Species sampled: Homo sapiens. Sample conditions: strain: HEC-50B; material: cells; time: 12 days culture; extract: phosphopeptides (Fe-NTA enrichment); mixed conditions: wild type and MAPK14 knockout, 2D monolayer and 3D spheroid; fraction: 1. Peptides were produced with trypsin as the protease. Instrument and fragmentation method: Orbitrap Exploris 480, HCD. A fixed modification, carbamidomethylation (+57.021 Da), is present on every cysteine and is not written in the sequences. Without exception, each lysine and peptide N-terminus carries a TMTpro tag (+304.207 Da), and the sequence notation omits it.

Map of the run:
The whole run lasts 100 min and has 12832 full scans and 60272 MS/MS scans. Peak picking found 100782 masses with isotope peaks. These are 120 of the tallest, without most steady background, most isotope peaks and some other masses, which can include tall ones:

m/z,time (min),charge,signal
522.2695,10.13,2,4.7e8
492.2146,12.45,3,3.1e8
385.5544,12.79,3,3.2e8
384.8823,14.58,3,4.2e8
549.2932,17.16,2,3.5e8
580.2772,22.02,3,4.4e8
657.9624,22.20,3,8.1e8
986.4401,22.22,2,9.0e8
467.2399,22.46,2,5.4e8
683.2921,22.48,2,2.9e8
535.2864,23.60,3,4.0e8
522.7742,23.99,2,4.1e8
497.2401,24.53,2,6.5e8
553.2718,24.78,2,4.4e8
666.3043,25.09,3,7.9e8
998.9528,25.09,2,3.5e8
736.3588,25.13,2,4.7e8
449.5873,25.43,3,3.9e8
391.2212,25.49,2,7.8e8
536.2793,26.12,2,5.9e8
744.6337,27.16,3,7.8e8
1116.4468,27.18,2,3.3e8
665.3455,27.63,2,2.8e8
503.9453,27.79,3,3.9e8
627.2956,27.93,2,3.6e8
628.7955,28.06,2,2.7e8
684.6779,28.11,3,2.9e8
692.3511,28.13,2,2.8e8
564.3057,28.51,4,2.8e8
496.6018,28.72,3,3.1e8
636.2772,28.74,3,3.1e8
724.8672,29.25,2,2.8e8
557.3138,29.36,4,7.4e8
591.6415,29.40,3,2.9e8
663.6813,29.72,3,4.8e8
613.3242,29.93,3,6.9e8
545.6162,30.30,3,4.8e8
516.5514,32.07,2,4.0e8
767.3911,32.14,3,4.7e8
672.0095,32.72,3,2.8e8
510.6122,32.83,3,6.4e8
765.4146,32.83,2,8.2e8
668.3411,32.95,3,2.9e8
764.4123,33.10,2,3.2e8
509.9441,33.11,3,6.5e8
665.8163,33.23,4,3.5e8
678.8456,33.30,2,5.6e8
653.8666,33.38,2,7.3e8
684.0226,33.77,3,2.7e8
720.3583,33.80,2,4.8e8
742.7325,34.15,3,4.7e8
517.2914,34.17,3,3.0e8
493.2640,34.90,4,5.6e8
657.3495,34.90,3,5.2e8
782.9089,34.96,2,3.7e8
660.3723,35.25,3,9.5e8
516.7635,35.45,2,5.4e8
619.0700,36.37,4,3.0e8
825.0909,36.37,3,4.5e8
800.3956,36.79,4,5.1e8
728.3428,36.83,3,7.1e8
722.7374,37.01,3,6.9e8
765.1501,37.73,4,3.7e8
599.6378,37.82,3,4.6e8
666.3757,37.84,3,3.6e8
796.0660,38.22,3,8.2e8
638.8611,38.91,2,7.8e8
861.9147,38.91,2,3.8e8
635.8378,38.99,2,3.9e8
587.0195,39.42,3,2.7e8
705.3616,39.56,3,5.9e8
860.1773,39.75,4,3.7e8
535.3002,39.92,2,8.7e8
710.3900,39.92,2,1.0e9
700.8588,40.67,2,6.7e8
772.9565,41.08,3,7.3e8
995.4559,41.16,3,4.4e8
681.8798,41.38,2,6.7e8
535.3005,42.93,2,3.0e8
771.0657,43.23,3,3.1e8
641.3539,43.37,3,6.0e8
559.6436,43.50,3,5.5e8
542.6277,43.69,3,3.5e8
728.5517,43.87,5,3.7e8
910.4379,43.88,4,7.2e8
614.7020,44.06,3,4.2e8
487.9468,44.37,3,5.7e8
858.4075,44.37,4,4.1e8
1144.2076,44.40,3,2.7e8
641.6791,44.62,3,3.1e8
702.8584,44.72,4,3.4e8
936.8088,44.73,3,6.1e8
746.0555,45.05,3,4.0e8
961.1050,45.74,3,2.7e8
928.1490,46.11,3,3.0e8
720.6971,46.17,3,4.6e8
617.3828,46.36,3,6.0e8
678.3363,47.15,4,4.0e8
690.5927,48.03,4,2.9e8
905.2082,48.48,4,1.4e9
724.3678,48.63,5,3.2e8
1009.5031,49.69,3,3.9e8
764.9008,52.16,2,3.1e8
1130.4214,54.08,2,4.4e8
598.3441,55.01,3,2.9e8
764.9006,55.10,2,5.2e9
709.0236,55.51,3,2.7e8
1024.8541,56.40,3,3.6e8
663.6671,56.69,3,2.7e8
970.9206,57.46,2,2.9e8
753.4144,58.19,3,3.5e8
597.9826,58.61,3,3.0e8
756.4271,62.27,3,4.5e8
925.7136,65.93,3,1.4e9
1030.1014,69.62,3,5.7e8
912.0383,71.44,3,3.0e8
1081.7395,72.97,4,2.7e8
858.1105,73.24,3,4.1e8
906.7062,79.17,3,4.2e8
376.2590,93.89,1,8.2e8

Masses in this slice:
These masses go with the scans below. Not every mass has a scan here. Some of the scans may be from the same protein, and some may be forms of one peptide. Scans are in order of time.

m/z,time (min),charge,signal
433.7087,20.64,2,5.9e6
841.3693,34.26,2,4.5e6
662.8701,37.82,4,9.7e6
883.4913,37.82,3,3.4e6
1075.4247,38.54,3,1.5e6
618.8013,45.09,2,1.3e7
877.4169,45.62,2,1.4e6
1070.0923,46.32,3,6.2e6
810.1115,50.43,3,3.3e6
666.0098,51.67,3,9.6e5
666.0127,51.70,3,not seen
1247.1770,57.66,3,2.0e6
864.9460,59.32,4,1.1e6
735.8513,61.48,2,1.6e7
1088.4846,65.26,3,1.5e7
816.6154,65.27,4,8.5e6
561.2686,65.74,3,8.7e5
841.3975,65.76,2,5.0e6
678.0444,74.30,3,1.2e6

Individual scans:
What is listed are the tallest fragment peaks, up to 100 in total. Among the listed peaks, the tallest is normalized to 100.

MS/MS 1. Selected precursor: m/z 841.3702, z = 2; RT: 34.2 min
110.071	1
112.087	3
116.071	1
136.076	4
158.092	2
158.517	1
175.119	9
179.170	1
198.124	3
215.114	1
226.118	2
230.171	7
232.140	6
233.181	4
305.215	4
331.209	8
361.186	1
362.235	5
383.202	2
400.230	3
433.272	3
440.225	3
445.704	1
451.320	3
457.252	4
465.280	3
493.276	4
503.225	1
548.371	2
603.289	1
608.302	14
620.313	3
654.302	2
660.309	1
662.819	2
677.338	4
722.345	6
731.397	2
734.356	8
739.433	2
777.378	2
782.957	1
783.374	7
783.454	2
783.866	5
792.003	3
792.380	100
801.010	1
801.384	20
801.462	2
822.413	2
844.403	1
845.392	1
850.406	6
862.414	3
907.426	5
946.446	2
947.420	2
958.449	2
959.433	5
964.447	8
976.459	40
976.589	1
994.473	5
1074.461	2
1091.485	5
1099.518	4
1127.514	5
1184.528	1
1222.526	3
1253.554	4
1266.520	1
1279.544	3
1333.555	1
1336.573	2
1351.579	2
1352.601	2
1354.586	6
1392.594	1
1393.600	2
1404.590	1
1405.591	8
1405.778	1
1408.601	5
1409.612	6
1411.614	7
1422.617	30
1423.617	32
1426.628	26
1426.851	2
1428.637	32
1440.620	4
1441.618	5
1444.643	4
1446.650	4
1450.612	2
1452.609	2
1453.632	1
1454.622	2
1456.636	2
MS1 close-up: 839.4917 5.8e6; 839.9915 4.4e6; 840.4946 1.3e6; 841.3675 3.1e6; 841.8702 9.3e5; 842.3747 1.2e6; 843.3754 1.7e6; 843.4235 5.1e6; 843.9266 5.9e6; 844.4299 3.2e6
Matches:
#1 GMDNQGGYGS(ph)VGR, 99%
Protein: Heterogeneous nuclear ribonucleoprotein H3 (HNRNPH3, P31942)
What each peak is:
immonium R-17	112.09
immonium Y	136.08
y1-17	158.09
y1	175.12
y2-17	215.11
y2	232.14
whole tag	305.22
y3	331.21
b1	362.24
y4-98	400.23
y5-98	457.25
a2	465.28
b2	493.28
b3	608.30
y6-98	620.31
y7-98	677.34
b4	722.35
y8-98	734.36
precursor-98^2+	792.38
a5	822.41
b5	850.41
y9-98	862.41
b6	907.43
b7-17	947.42
b7	964.45
y10-98	976.46
y11-98	1091.49
a8	1099.52
b8	1127.51
b9	1184.53
y12-98	1222.53
b10-98	1253.55

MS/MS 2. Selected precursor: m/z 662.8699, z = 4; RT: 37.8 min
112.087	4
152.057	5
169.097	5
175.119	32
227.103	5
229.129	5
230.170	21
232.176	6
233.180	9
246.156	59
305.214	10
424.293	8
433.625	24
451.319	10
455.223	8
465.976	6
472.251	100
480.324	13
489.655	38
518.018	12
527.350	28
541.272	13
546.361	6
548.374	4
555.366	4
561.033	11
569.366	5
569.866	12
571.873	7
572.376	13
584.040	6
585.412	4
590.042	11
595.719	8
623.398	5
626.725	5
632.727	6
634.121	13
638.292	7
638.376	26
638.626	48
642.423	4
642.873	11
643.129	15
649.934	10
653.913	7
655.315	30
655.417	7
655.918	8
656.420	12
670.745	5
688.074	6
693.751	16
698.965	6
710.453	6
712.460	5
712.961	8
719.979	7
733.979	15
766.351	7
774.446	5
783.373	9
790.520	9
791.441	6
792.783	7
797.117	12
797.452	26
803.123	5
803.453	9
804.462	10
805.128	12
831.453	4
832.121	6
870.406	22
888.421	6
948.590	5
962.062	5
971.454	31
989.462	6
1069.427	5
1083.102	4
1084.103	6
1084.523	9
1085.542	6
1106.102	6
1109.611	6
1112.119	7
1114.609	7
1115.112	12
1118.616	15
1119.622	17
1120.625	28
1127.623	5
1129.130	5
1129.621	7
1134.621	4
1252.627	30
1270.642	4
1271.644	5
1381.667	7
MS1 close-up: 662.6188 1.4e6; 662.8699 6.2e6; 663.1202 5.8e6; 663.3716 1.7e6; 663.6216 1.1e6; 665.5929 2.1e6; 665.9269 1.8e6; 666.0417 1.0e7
Matches:
#1 KKEPAITSQNS(ph)PEAR, 99%
Protein: Transcription elongation factor A protein 1 (TCEA1, P23193)
What each peak is:
immonium R-17	112.09
int PA	169.10
y1	175.12
int EP	227.10
y2-17	229.13
y2	246.16
whole tag	305.21
b3^3+	433.63
y4-17	455.22
b4^3+	465.98
y4	472.25
b5^3+	489.66
b6^3+	527.35
y5-98	541.27
b7^3+	561.03
b2^2+	585.41
b8^3+	590.04
b9^3+	632.73
precursor-98^4+	638.38
precursor-98^4+ iso1	638.63
b3^2+	649.93
y6-98	655.32
b10^3+	670.75
b5^2+	733.98
y7-98	783.37
b6^2+	790.52
y8-98	870.41
b9^2+	948.59
y9-98	971.45
y9	1069.43
b12-17^2+	1129.13
y12-98	1252.63
y13-98	1381.67

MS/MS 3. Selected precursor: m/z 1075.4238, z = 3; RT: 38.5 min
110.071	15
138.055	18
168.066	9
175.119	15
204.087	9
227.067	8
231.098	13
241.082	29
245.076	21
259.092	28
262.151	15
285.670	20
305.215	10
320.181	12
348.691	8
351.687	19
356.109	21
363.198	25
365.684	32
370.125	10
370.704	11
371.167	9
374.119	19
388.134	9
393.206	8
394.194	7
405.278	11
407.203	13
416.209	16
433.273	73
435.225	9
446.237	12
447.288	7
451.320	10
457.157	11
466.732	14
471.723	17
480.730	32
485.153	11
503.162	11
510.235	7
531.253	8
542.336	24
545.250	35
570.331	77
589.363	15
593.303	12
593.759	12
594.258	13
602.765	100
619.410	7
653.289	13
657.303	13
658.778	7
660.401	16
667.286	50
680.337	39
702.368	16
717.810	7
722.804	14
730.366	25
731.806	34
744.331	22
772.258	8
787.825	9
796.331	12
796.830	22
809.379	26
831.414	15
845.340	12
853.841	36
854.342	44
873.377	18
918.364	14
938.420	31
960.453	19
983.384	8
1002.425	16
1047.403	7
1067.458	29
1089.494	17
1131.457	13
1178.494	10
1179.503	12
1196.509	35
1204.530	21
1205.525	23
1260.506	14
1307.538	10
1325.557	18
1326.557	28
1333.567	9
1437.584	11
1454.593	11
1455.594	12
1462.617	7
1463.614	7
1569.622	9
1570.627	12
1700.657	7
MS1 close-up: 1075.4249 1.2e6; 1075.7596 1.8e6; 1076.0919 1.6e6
Matches:
#1 QHCTEEDEEEDEEEEEESFM(ox)TSR, 99%
Protein: Serine/threonine-protein phosphatase 4 regulatory subunit 2 (PPP4R2, Q9NY27)
What each peak is:
immonium H	110.07
y1	175.12
int ED-18	227.07
int TE	231.10
int EE-18	241.08
int ED	245.08
int EE	259.09
y2	262.15
b2^2+	285.67
whole tag	305.22
int EED-18	356.11
y3	363.20
b3^2+	365.68
int EEE-18	370.13
int EED	374.12
int EEE	388.13
a1	405.28
b4-18^2+	407.20
b4^2+	416.21
b1	433.27
y4-64	446.24
b5-18^2+	471.72
b5^2+	480.73
int EEDE	503.16
y4	510.24
a2	542.34
b6^2+	545.25
b2	570.33
y5-64	593.30
b7-18^2+	593.76
b7-17^2+	594.26
b7^2+	602.77
y5	657.30
b8-17^2+	658.78
b8^2+	667.29
y6-64	680.34
a3	702.37
b9-18^2+	722.80
b3	730.37
b9^2+	731.81
y6	744.33
b10-17^2+	787.83
b10^2+	796.33
b10^2+ iso1	796.83
y7-64	809.38
b4	831.41
b11^2+	853.84
b11^2+ iso1	854.34
y7	873.38
b12^2+	918.36
y8-64	938.42
b5	960.45
y8	1002.43
b14^2+	1047.40
y9-64	1067.46
b6	1089.49
y9	1131.46
y10-64	1196.51
b7	1204.53
b7 iso1	1205.53
y10	1260.51
y11-64	1325.56
y11-64 iso1	1326.56
b8	1333.57
y12-64	1454.59
y12-64 iso1	1455.59
b9	1462.62
b9 iso1	1463.61
y13-64	1569.62
y13-64 iso1	1570.63

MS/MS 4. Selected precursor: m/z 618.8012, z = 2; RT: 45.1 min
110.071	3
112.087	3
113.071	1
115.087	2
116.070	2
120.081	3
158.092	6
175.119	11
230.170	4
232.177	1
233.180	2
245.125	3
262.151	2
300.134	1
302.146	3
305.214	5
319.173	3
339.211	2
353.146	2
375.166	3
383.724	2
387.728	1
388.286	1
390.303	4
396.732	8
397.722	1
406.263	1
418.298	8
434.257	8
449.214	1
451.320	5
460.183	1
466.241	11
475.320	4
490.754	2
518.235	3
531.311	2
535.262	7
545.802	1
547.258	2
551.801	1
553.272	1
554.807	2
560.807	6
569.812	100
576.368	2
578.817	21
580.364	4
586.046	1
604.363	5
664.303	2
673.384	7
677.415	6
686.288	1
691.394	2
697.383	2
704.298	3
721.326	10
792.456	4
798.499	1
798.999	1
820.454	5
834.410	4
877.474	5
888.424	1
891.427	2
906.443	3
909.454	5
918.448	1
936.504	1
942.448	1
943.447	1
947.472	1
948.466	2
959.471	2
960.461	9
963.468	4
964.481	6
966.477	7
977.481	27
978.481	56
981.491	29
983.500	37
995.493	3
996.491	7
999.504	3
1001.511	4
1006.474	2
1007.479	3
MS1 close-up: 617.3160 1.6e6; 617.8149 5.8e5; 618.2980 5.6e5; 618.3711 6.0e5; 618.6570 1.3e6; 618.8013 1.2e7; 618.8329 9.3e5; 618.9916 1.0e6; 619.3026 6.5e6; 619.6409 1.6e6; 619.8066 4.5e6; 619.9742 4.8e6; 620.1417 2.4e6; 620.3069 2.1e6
Matches:
#1 LGES(ph)FGSR, 99%
Protein: ADP-ribosylation factor GTPase-activating protein 2 (ARFGAP2, Q8N6H7)
What each peak is:
immonium R-17	112.09
immonium F	120.08
y1-17	158.09
y1	175.12
y2-17	245.13
y2	262.15
y3-17	302.15
whole tag	305.21
y3	319.17
a1	390.30
b1	418.30
y4-17	449.21
y4	466.24
b2	475.32
y5-98	535.26
precursor-98^2+	569.81
a3	576.37
b3	604.36
y6-98	664.30
b4-98	673.38
y7-98	721.33
b5-98	820.45
b6-98	877.47

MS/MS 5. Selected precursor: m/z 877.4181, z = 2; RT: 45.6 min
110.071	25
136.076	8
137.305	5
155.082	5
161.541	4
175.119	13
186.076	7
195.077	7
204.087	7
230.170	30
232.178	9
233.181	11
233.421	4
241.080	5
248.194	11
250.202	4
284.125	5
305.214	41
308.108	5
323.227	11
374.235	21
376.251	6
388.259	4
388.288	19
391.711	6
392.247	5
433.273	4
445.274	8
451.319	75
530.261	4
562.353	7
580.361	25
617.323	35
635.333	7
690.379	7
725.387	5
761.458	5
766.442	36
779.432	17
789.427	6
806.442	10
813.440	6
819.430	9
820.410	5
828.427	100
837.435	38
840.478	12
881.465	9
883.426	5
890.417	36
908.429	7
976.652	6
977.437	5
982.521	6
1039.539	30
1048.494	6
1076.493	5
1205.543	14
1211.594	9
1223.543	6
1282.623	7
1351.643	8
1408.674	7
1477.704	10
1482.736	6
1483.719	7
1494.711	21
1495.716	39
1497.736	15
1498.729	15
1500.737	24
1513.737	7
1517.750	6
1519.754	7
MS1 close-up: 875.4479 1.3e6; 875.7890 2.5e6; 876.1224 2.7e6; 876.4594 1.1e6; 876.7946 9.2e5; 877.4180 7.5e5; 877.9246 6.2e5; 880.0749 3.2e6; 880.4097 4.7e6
Matches:
#1 S(ph)AGDGTDWEK, 99%
Protein: Striatin (STRN, O43815)
What each peak is:
whole tag	305.21
b2-98	445.27
y1	451.32
y2-18	562.35
y2	580.36
b4-98	617.32
y3	766.44
precursor-98^2+	828.43
y4	881.47
b7-98	890.42
y5	982.52
y6	1039.54
b8-98	1076.49
b9-98	1205.54
y8	1211.59
y9	1282.62

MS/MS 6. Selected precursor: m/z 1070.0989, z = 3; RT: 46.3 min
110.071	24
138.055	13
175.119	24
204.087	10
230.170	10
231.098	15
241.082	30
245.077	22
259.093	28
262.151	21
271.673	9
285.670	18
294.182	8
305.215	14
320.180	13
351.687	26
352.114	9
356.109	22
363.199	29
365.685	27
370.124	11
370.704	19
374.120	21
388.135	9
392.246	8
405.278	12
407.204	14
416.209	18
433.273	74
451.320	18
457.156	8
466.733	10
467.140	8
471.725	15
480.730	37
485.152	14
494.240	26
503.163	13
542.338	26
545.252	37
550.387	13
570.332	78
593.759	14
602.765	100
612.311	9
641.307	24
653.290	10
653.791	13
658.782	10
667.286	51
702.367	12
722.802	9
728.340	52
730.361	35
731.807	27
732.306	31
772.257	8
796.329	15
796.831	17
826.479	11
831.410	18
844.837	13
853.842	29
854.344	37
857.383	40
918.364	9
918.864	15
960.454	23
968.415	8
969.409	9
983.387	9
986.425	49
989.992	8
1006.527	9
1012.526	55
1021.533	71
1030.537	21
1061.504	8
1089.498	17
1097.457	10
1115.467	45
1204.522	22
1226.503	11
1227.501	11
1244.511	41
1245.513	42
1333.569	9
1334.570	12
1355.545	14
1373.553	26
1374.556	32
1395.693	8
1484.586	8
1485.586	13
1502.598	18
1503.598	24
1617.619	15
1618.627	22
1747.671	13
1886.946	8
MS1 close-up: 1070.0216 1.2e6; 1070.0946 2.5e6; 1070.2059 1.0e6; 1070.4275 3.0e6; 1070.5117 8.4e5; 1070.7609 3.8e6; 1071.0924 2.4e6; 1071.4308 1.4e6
Relative to scan 3, the neutral mass is about 15.97 Da lighter. Shared peaks include scan 3's b8^2+, b9^2+, b10^2+, b11^2+, b12^2+, y1, y2 and y3. Moved by the same mass: that scan's y6 to 728.34, y7 to 857.38, y9 to 1115.47, y10 to 1244.51.
Matches:
#1 QHCTEEDEEEDEEEEEESFMTSR, 99%
Protein: Serine/threonine-protein phosphatase 4 regulatory subunit 2 (PPP4R2, Q9NY27)
What each peak is:
immonium H	110.07
y1	175.12
int TE	231.10
int EE-18	241.08
int ED	245.08
int EE	259.09
y2	262.15
b2^2+	285.67
whole tag	305.22
int EED-18	356.11
y3	363.20
b3^2+	365.69
int EEE-18	370.12
int EED	374.12
int EEE	388.14
a1	405.28
b4-18^2+	407.20
b4^2+	416.21
b1	433.27
b5-18^2+	471.73
b5^2+	480.73
y4	494.24
int EEDE	503.16
a2	542.34
b6^2+	545.25
b2	570.33
b7-18^2+	593.76
b7^2+	602.77
y5	641.31
b8^2+	667.29
a3	702.37
b9-18^2+	722.80
y6	728.34
b3	730.36
b9^2+	731.81
b9^2+ iso1	732.31
b10^2+	796.33
b10^2+ iso1	796.83
b4	831.41
b11-18^2+	844.84
b11^2+	853.84
b11^2+ iso1	854.34
y7	857.38
b12^2+	918.36
b12^2+ iso1	918.86
b5	960.45
y8-18	968.42
y8	986.43
a6	1061.50
b6	1089.50
y9-18	1097.46
y9	1115.47
b7	1204.52
y10-18	1226.50
y10-18 iso1	1227.50
y10	1244.51
y10 iso1	1245.51
b8	1333.57
b8 iso1	1334.57
y11-18	1355.55
y11	1373.55
y11 iso1	1374.56
y12-18	1484.59
y12-18 iso1	1485.59
y12	1502.60
y12 iso1	1503.60
y13	1617.62
y13 iso1	1618.63

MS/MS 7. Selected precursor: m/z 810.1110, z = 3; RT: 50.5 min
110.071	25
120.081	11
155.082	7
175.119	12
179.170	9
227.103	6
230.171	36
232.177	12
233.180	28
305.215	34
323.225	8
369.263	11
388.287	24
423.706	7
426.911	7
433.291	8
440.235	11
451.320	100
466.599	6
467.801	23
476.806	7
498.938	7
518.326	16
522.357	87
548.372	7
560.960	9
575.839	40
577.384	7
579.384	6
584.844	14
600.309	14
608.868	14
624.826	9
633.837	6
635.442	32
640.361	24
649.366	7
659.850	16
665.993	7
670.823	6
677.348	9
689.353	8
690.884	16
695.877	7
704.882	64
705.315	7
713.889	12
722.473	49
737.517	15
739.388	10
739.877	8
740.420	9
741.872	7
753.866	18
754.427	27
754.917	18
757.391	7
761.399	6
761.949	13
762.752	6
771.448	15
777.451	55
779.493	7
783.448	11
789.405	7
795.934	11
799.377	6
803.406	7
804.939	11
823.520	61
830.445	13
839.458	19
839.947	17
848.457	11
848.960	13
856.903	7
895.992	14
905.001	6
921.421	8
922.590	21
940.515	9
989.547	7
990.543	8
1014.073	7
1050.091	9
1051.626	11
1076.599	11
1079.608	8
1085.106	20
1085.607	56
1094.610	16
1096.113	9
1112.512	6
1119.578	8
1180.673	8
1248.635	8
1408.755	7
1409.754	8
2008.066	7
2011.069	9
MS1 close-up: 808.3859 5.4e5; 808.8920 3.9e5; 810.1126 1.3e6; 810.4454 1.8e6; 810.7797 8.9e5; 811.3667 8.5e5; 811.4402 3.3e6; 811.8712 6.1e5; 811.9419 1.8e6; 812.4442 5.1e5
Matches:
#1 KQS(ph)TDEEVTSLAK, 75%
#2 KQST(ph)DEEVTSLAK, 25%
Protein: Transcription elongation factor A protein 1 (TCEA1, P23193)
What each peak is (best match):
whole tag	305.22
b1^2+	369.26
b2^2+	433.29
y1	451.32
b3-98^2+	467.80
b4-98^2+	518.33
y2	522.36
b5-98^2+	575.84
b5^2+	624.83
y3	635.44
b6-98^2+	640.36
b6^2+	689.35
b7-98^2+	704.88
y4	722.47
b1	737.52
b7^2+	753.87
precursor-98^3+	777.45
b8^2+	803.41
b9-98^2+	804.94
y5	823.52
b10-98^2+	848.46
b10-98^2+ iso1	848.96
b11-98^2+	905.00
y6	922.59
b12-98^2+	940.52
y7	1051.63
y8	1180.67
b5	1248.64
b7-98	1408.76
b7-98 iso1	1409.75

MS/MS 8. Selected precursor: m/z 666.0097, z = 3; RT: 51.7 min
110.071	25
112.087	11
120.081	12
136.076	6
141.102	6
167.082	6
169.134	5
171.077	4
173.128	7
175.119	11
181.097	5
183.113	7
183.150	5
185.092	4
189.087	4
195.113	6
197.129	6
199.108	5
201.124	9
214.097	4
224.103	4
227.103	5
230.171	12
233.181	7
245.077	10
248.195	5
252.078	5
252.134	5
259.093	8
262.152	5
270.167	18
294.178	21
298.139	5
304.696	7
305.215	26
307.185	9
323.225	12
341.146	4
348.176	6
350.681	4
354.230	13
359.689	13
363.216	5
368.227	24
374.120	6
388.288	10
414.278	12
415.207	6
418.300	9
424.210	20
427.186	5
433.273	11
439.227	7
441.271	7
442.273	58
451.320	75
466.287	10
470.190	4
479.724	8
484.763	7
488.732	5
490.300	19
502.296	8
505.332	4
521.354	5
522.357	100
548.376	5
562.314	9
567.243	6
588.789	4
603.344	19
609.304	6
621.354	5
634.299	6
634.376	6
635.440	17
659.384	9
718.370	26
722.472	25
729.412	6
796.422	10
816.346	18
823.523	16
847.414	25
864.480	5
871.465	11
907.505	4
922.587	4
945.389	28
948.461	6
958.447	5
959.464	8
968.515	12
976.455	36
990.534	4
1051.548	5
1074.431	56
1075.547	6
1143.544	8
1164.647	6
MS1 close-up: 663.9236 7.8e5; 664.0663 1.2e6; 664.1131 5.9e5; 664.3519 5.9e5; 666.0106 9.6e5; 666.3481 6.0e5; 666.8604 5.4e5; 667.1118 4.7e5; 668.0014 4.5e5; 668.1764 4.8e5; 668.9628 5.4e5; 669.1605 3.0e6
Matches:
#1 QS(ph)TDEEVTSLAK, 90%
#2 QST(ph)DEEVTSLAK, 10%
Protein: Transcription elongation factor A protein 1 (TCEA1, P23193)
What each peak is (best match):
whole tag	305.22
int DEE	374.12
b1	433.27
y1	451.32
b2-98	502.30
y2-17	505.33
y2	522.36
b3-98	603.34
y3	635.44
b4-98	718.37
y4	722.47
b4	816.35
y5	823.52
b5-98	847.41
y6	922.59
b5	945.39
b6-98	976.46
b6	1074.43

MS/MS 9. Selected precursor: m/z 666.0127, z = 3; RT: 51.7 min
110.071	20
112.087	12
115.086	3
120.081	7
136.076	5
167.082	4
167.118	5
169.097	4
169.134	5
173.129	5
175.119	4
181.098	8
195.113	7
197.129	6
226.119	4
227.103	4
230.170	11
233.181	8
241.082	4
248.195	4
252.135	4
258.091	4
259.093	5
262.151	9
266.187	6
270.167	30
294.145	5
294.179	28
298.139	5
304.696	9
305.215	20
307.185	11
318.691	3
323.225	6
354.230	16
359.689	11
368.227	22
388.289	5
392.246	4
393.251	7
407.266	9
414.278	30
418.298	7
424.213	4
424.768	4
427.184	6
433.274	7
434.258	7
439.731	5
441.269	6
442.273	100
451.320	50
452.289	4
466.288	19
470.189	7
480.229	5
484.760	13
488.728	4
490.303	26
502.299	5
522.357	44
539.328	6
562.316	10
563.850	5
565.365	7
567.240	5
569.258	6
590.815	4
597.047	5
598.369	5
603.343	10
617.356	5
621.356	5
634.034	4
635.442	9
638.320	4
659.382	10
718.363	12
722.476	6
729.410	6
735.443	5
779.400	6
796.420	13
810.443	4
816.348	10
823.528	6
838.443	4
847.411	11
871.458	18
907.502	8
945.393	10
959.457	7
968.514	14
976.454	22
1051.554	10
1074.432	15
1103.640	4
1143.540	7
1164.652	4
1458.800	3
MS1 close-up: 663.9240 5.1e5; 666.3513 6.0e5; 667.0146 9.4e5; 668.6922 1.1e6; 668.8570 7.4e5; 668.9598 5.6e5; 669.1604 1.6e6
The same precursor as scan 8 and at about the same time. Recurring here: scan 8's b4, b5, b6, y1, y2, y3, y4 and y5.
Matches:
#1 QS(ph)TDEEVTSLAK, 85%
#2 QST(ph)DEEVTSLAK, 15%
Protein: Transcription elongation factor A protein 1 (TCEA1, P23193)
What each peak is (best match):
whole tag	305.22
b1	433.27
y1	451.32
b2-98	502.30
y2	522.36
b3-98	603.34
y3	635.44
b4-98	718.36
y4	722.48
b4	816.35
y5	823.53
b5-98	847.41
b5	945.39
b6-98	976.45
b6	1074.43

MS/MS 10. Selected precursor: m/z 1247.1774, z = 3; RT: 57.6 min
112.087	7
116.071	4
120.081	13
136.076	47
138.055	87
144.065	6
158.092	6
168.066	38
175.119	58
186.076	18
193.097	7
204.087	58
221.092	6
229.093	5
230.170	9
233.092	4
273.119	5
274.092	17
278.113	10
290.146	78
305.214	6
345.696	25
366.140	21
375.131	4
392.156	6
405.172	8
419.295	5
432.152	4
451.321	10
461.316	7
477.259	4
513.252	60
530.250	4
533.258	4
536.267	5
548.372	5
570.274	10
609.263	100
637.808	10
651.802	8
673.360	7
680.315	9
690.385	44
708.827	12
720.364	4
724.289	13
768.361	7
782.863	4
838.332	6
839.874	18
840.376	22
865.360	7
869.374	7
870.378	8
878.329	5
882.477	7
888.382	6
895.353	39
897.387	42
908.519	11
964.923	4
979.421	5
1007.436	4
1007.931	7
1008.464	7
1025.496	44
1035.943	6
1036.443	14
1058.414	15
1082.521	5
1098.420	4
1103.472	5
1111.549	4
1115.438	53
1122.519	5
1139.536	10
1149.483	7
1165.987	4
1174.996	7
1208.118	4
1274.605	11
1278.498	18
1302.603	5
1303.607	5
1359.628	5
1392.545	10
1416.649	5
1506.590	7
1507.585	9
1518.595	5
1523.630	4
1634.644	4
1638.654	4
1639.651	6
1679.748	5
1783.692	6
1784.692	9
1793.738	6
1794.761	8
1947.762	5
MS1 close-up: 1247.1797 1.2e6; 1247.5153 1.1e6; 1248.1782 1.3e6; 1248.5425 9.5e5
Matches:
#1 RGGDGYDGGYGGFDDYGGYNNYGYGNDGFDDR, 99%
Protein: Heterogeneous nuclear ribonucleoprotein H3 (HNRNPH3, P31942)
What each peak is:
immonium R-17	112.09
immonium F	120.08
immonium Y	136.08
y1-17	158.09
y1	175.12
int GY-28	193.10
int GY	221.09
int NN	229.09
y2-17	273.12
int YN	278.11
y2	290.15
whole tag	305.21
b4^2+	345.70
int YNN	392.16
y3	405.17
b1	461.32
b7^2+	513.25
b9^2+	570.27
y5	609.26
b10^2+	651.80
b4-17	673.36
b11^2+	680.32
b4	690.39
b12^2+	708.83
y6	724.29
y7	838.33
b14^2+	839.87
b14^2+ iso1	840.38
y8-17	878.33
b15-18^2+	888.38
y8	895.35
b15^2+	897.39
b17^2+	1007.44
b17^2+ iso1	1007.93
b7-17	1008.46
b7	1025.50
b18^2+	1035.94
b18^2+ iso1	1036.44
y9	1058.41
b8	1082.52
y10-17	1098.42
a9	1111.55
y10	1115.44
b9-17	1122.52
b9	1139.54
b20-17^2+	1165.99
a10	1274.61
y11	1278.50
b10	1302.60
b10 iso1	1303.61
b11	1359.63
y12	1392.55
b12	1416.65
y13	1506.59
y13 iso1	1507.59
y16	1783.69
y16 iso1	1784.69

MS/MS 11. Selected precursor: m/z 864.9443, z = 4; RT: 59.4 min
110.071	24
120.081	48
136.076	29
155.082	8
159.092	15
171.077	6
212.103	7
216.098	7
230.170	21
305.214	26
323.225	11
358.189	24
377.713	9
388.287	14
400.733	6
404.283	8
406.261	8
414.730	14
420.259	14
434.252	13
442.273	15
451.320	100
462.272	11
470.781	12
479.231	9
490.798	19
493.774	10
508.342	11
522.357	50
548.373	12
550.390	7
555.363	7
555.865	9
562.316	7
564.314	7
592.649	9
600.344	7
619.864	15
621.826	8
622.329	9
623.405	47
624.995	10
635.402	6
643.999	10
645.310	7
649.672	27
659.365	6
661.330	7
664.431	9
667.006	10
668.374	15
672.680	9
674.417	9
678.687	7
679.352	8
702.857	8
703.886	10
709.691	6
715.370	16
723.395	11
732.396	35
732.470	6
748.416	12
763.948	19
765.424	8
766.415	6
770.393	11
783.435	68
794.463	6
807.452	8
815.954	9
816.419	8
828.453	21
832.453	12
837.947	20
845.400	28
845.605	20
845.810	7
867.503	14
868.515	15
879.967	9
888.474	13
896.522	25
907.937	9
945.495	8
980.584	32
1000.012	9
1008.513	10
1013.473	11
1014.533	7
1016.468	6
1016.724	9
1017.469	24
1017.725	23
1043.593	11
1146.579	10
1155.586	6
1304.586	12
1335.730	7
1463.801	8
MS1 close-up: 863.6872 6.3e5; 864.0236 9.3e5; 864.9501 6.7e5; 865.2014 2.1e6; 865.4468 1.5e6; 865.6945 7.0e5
Matches:
#1 HGTDLWIDNMSSAVPNHS(ph)PEKK via the M+1 peak, 80%
Protein: ADP-ribosylation factor GTPase-activating protein 2 (ARFGAP2, Q8N6H7), if the peptide is right
What each peak is:
immonium H	110.07
immonium W	159.09
whole tag	305.21
b4^2+	358.19
b5^2+	414.73
b1	442.27
y1	451.32
y4^2+	555.36
y4^2+ iso1	555.87
b7^2+	564.31
b3	600.34
b8^2+	621.83
b8^2+ iso1	622.33
b4	715.37
y8-98^2+	763.95
b5	828.45
b14-17^2+	907.94
b6	1014.53

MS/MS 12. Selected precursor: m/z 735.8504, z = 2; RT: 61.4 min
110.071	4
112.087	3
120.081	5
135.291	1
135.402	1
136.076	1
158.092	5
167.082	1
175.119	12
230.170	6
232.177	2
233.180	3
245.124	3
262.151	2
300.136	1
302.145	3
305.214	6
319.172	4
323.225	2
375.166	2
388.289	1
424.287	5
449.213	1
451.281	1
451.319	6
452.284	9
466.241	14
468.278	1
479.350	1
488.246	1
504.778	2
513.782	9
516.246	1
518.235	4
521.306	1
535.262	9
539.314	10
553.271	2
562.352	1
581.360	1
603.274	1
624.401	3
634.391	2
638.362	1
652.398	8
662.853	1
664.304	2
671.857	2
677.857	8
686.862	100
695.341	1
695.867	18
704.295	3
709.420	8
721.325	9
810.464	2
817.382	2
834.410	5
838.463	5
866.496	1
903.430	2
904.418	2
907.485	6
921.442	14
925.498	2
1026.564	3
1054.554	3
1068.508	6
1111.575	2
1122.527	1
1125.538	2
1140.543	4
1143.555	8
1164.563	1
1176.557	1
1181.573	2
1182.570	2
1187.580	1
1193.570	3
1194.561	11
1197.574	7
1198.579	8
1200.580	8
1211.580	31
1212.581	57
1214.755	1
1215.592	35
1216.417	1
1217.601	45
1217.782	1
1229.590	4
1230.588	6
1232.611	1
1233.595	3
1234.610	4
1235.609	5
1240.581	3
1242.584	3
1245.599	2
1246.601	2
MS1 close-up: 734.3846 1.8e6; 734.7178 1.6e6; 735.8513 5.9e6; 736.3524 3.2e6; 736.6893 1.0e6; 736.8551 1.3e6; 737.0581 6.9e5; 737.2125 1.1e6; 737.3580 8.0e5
Relative to scan 4, this peptide measures about 234.10 Da heavier. Recurring here: scan 4's y1, y2, y3 and y4. Moved by the same mass: scan 4's b1 to 652.40 (b3 here), b2 to 709.42 (b4 here), b3 to 838.46 (b5 here).
Matches:
#1 FSLGES(ph)FGSR, 99%
Protein: ADP-ribosylation factor GTPase-activating protein 2 (ARFGAP2, Q8N6H7)
What each peak is:
immonium R-17	112.09
immonium F	120.08
y1-17	158.09
y1	175.12
y2-17	245.12
y2	262.15
y3-17	302.15
whole tag	305.21
y3	319.17
a1	424.29
y4-17	449.21
b1	452.28
y4	466.24
b2-18	521.31
y5-98	535.26
b2	539.31
a3	624.40
b3-18	634.39
b3	652.40
y6-98	664.30
precursor-98^2+	686.86
b4	709.42
y7-98	721.33
a5	810.46
y8-98	834.41
b5	838.46
b6-98	907.49
y9-98	921.44
b7-98	1054.55
b8-98	1111.58

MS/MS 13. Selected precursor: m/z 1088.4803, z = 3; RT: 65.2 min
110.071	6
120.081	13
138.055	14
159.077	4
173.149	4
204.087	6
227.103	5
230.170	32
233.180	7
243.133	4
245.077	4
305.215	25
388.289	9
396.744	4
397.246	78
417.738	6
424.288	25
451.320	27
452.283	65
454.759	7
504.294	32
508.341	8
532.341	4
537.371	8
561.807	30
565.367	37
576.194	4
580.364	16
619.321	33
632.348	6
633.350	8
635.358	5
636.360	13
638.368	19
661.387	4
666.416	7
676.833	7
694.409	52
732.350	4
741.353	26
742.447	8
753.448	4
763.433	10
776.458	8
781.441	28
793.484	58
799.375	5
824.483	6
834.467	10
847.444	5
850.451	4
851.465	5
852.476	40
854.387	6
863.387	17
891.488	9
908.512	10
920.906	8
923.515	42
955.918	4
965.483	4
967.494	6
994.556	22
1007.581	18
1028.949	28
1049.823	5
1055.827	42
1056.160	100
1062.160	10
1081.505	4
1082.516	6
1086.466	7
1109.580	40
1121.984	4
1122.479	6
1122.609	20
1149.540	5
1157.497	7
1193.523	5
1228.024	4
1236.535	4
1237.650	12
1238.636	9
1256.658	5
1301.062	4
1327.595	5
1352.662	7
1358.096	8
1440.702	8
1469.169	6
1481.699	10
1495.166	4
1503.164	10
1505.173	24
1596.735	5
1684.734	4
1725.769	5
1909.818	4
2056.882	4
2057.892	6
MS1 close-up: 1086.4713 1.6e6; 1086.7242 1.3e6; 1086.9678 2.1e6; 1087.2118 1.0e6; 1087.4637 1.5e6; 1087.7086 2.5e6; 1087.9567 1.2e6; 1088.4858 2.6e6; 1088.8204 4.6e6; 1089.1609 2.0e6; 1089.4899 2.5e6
Matches:
#1 FLESAAADFS(ph)DEDEDDDVDGREK, 99%
Protein: Striatin (STRN, O43815)
What each peak is:
immonium F	120.08
int SA	159.08
int LE	243.13
int DE	245.08
whole tag	305.22
y4^2+	397.25
a1	424.29
y1	451.32
b1	452.28
y5^2+	454.76
y6^2+	504.29
a2	537.37
y7^2+	561.81
b2	565.37
y2	580.36
y8^2+	619.32
a3	666.42
y9^2+	676.83
b3	694.41
y10-18^2+	732.35
y10^2+	741.35
a4	753.45
b4-18	763.43
y4-17	776.46
b4	781.44
y4	793.48
a5	824.48
b5-18	834.47
b5	852.48
y12-18^2+	854.39
y12^2+	863.39
y5-17	891.49
y5	908.51
y13^2+	920.91
b6	923.52
b7	994.56
y6	1007.58
y15-98^2+	1028.95
precursor-98^3+	1055.83
precursor-98^3+ iso1	1056.16
y16-98^2+	1086.47
b8	1109.58
y17-98^2+	1121.98
y17-98^2+ iso1	1122.48
y7	1122.61
y18-98^2+	1157.50
y20-98^2+	1236.54
b9-18	1238.64
b9	1256.66
y21-98^2+	1301.06
y9	1352.66
b11-98	1440.70
y10	1481.70
y11	1596.74
y12	1725.77
y14-98	1909.82
y15-98	2056.88
y15-98 iso1	2057.89

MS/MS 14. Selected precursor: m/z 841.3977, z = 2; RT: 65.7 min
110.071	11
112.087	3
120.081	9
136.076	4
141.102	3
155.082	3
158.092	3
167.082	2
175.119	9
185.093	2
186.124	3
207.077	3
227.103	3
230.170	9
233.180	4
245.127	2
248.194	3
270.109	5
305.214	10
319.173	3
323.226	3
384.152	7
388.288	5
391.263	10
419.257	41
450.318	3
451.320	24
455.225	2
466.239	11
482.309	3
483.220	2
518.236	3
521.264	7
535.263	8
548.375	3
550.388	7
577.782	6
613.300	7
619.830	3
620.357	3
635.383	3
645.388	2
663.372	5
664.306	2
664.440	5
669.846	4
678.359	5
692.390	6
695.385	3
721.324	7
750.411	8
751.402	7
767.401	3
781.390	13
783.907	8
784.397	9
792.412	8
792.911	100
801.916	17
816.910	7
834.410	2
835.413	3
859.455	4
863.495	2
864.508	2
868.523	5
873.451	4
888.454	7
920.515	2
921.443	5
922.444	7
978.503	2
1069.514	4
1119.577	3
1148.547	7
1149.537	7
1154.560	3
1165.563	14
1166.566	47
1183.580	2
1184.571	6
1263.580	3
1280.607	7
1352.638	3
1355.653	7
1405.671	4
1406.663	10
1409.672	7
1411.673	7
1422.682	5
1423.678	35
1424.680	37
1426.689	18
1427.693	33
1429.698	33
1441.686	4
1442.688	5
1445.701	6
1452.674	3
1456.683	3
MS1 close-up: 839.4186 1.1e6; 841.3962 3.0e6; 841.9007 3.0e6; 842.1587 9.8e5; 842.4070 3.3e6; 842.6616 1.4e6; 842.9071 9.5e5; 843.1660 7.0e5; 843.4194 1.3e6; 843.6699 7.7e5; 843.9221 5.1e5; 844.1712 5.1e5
Compared with scan 12, this peptide measures about 211.09 Da heavier. The peaks in common include scan 12's y1, y3 and y4. Shifted by that mass: that scan's b1 to 663.37 (b3 here), b2 to 750.41 (b4 here), b3 to 863.50 (b5 here), b4 to 920.52 (b6 here).
Matches:
#1 NPFSLGES(ph)FGSR, 99%
Protein: ADP-ribosylation factor GTPase-activating protein 2 (ARFGAP2, Q8N6H7)
What each peak is:
immonium R-17	112.09
immonium F	120.08
y1-17	158.09
y1	175.12
y2-17	245.13
whole tag	305.21
y3	319.17
a1	391.26
b1	419.26
y4	466.24
y5-98	535.26
a3	635.38
b3	663.37
y6-98	664.31
y7-98	721.32
b4	750.41
precursor-98^2+	792.41
y8-98	834.41
b5	863.50
b6	920.52
y9-98	921.44
y11-98	1165.56

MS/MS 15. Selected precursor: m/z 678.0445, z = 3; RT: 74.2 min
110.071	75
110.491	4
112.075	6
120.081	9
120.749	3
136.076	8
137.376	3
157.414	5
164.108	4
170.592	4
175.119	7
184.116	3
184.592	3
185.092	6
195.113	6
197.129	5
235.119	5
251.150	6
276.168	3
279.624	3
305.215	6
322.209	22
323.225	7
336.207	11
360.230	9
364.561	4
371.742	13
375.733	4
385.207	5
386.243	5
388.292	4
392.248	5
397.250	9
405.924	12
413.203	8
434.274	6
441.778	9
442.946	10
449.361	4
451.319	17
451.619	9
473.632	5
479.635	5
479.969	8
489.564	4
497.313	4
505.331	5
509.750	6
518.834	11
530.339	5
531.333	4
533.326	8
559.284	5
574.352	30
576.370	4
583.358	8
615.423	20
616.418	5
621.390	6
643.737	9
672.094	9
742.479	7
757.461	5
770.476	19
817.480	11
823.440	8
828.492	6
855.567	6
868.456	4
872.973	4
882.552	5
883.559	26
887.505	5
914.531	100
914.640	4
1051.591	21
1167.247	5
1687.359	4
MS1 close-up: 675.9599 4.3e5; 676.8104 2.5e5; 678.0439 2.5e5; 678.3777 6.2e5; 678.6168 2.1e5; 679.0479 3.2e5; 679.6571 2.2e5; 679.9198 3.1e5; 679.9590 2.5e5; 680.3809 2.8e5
Matches:
#1 SLS(ph)PVLHPSDLILTR, 99%
Protein: GPN-loop GTPase 1 (GPN1, Q9HCN4)
What each peak is:
immonium H	110.07
y1	175.12
int PS	185.09
int PV	197.13
int HP	235.12
int LH	251.15
y2	276.17
whole tag	305.22
b1	392.25
int PSDL	413.20
b2	505.33
b3-98	574.35
y5	615.42
b5-98	770.48
y7	817.48
b5	868.46
b6-98	883.56
y8	914.53
y9	1051.59

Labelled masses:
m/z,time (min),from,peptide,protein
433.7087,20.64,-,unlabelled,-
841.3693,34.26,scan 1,GMDNQGGYGS(ph)VGR,HNRNPH3
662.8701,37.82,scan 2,KKEPAITSQNS(ph)PEAR,TCEA1
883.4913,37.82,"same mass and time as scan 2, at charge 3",KKEPAITSQNS(ph)PEAR,TCEA1
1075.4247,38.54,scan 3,QHCTEEDEEEDEEEEEESFM(ox)TSR,PPP4R2
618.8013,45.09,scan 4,LGES(ph)FGSR,ARFGAP2
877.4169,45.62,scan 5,S(ph)AGDGTDWEK,STRN
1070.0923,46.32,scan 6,QHCTEEDEEEDEEEEEESFMTSR,PPP4R2
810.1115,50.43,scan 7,KQS(ph)TDEEVTSLAK (site uncertain),TCEA1
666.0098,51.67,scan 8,QS(ph)TDEEVTSLAK (site uncertain),TCEA1
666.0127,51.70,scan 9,QS(ph)TDEEVTSLAK (site uncertain),TCEA1
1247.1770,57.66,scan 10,RGGDGYDGGYGGFDDYGGYNNYGYGNDGFDDR,HNRNPH3
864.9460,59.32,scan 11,HGTDLWIDNMSSAVPNHS(ph)PEKK via the M+1 peak (uncertain),"ARFGAP2, if the peptide is right"
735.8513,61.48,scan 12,FSLGES(ph)FGSR,ARFGAP2
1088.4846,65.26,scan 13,FLESAAADFS(ph)DEDEDDDVDGREK,STRN
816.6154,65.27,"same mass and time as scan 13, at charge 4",FLESAAADFS(ph)DEDEDDDVDGREK,STRN
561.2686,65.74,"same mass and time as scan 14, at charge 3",NPFSLGES(ph)FGSR,ARFGAP2
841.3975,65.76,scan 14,NPFSLGES(ph)FGSR,ARFGAP2
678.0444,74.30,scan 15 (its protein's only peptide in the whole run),SLS(ph)PVLHPSDLILTR,GPN1 (rests on one peptide)

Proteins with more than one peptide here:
- Scans 1 and 10: 2 peptides of Heterogeneous nuclear ribonucleoprotein H3 (HNRNPH3, P31942). These scans cover residues 138-169 and 289-301 of its 346 residues.
- Scans 2, 7, 8 and 9: 3 peptides of Transcription elongation factor A protein 1 (TCEA1, P23193). These scans cover residues 55-67 and 90-104 of its 301 residues.
- Scans 4, 12 and 14: 3 peptides of ADP-ribosylation factor GTPase-activating protein 2 (ARFGAP2, Q8N6H7). These scans cover residues 361-372 of its 521 residues. Scan 11 may belong here too.
- Scans 5 and 13: 2 peptides of Striatin (STRN, O43815). These scans cover residues 236-258 and 303-312 of its 780 residues.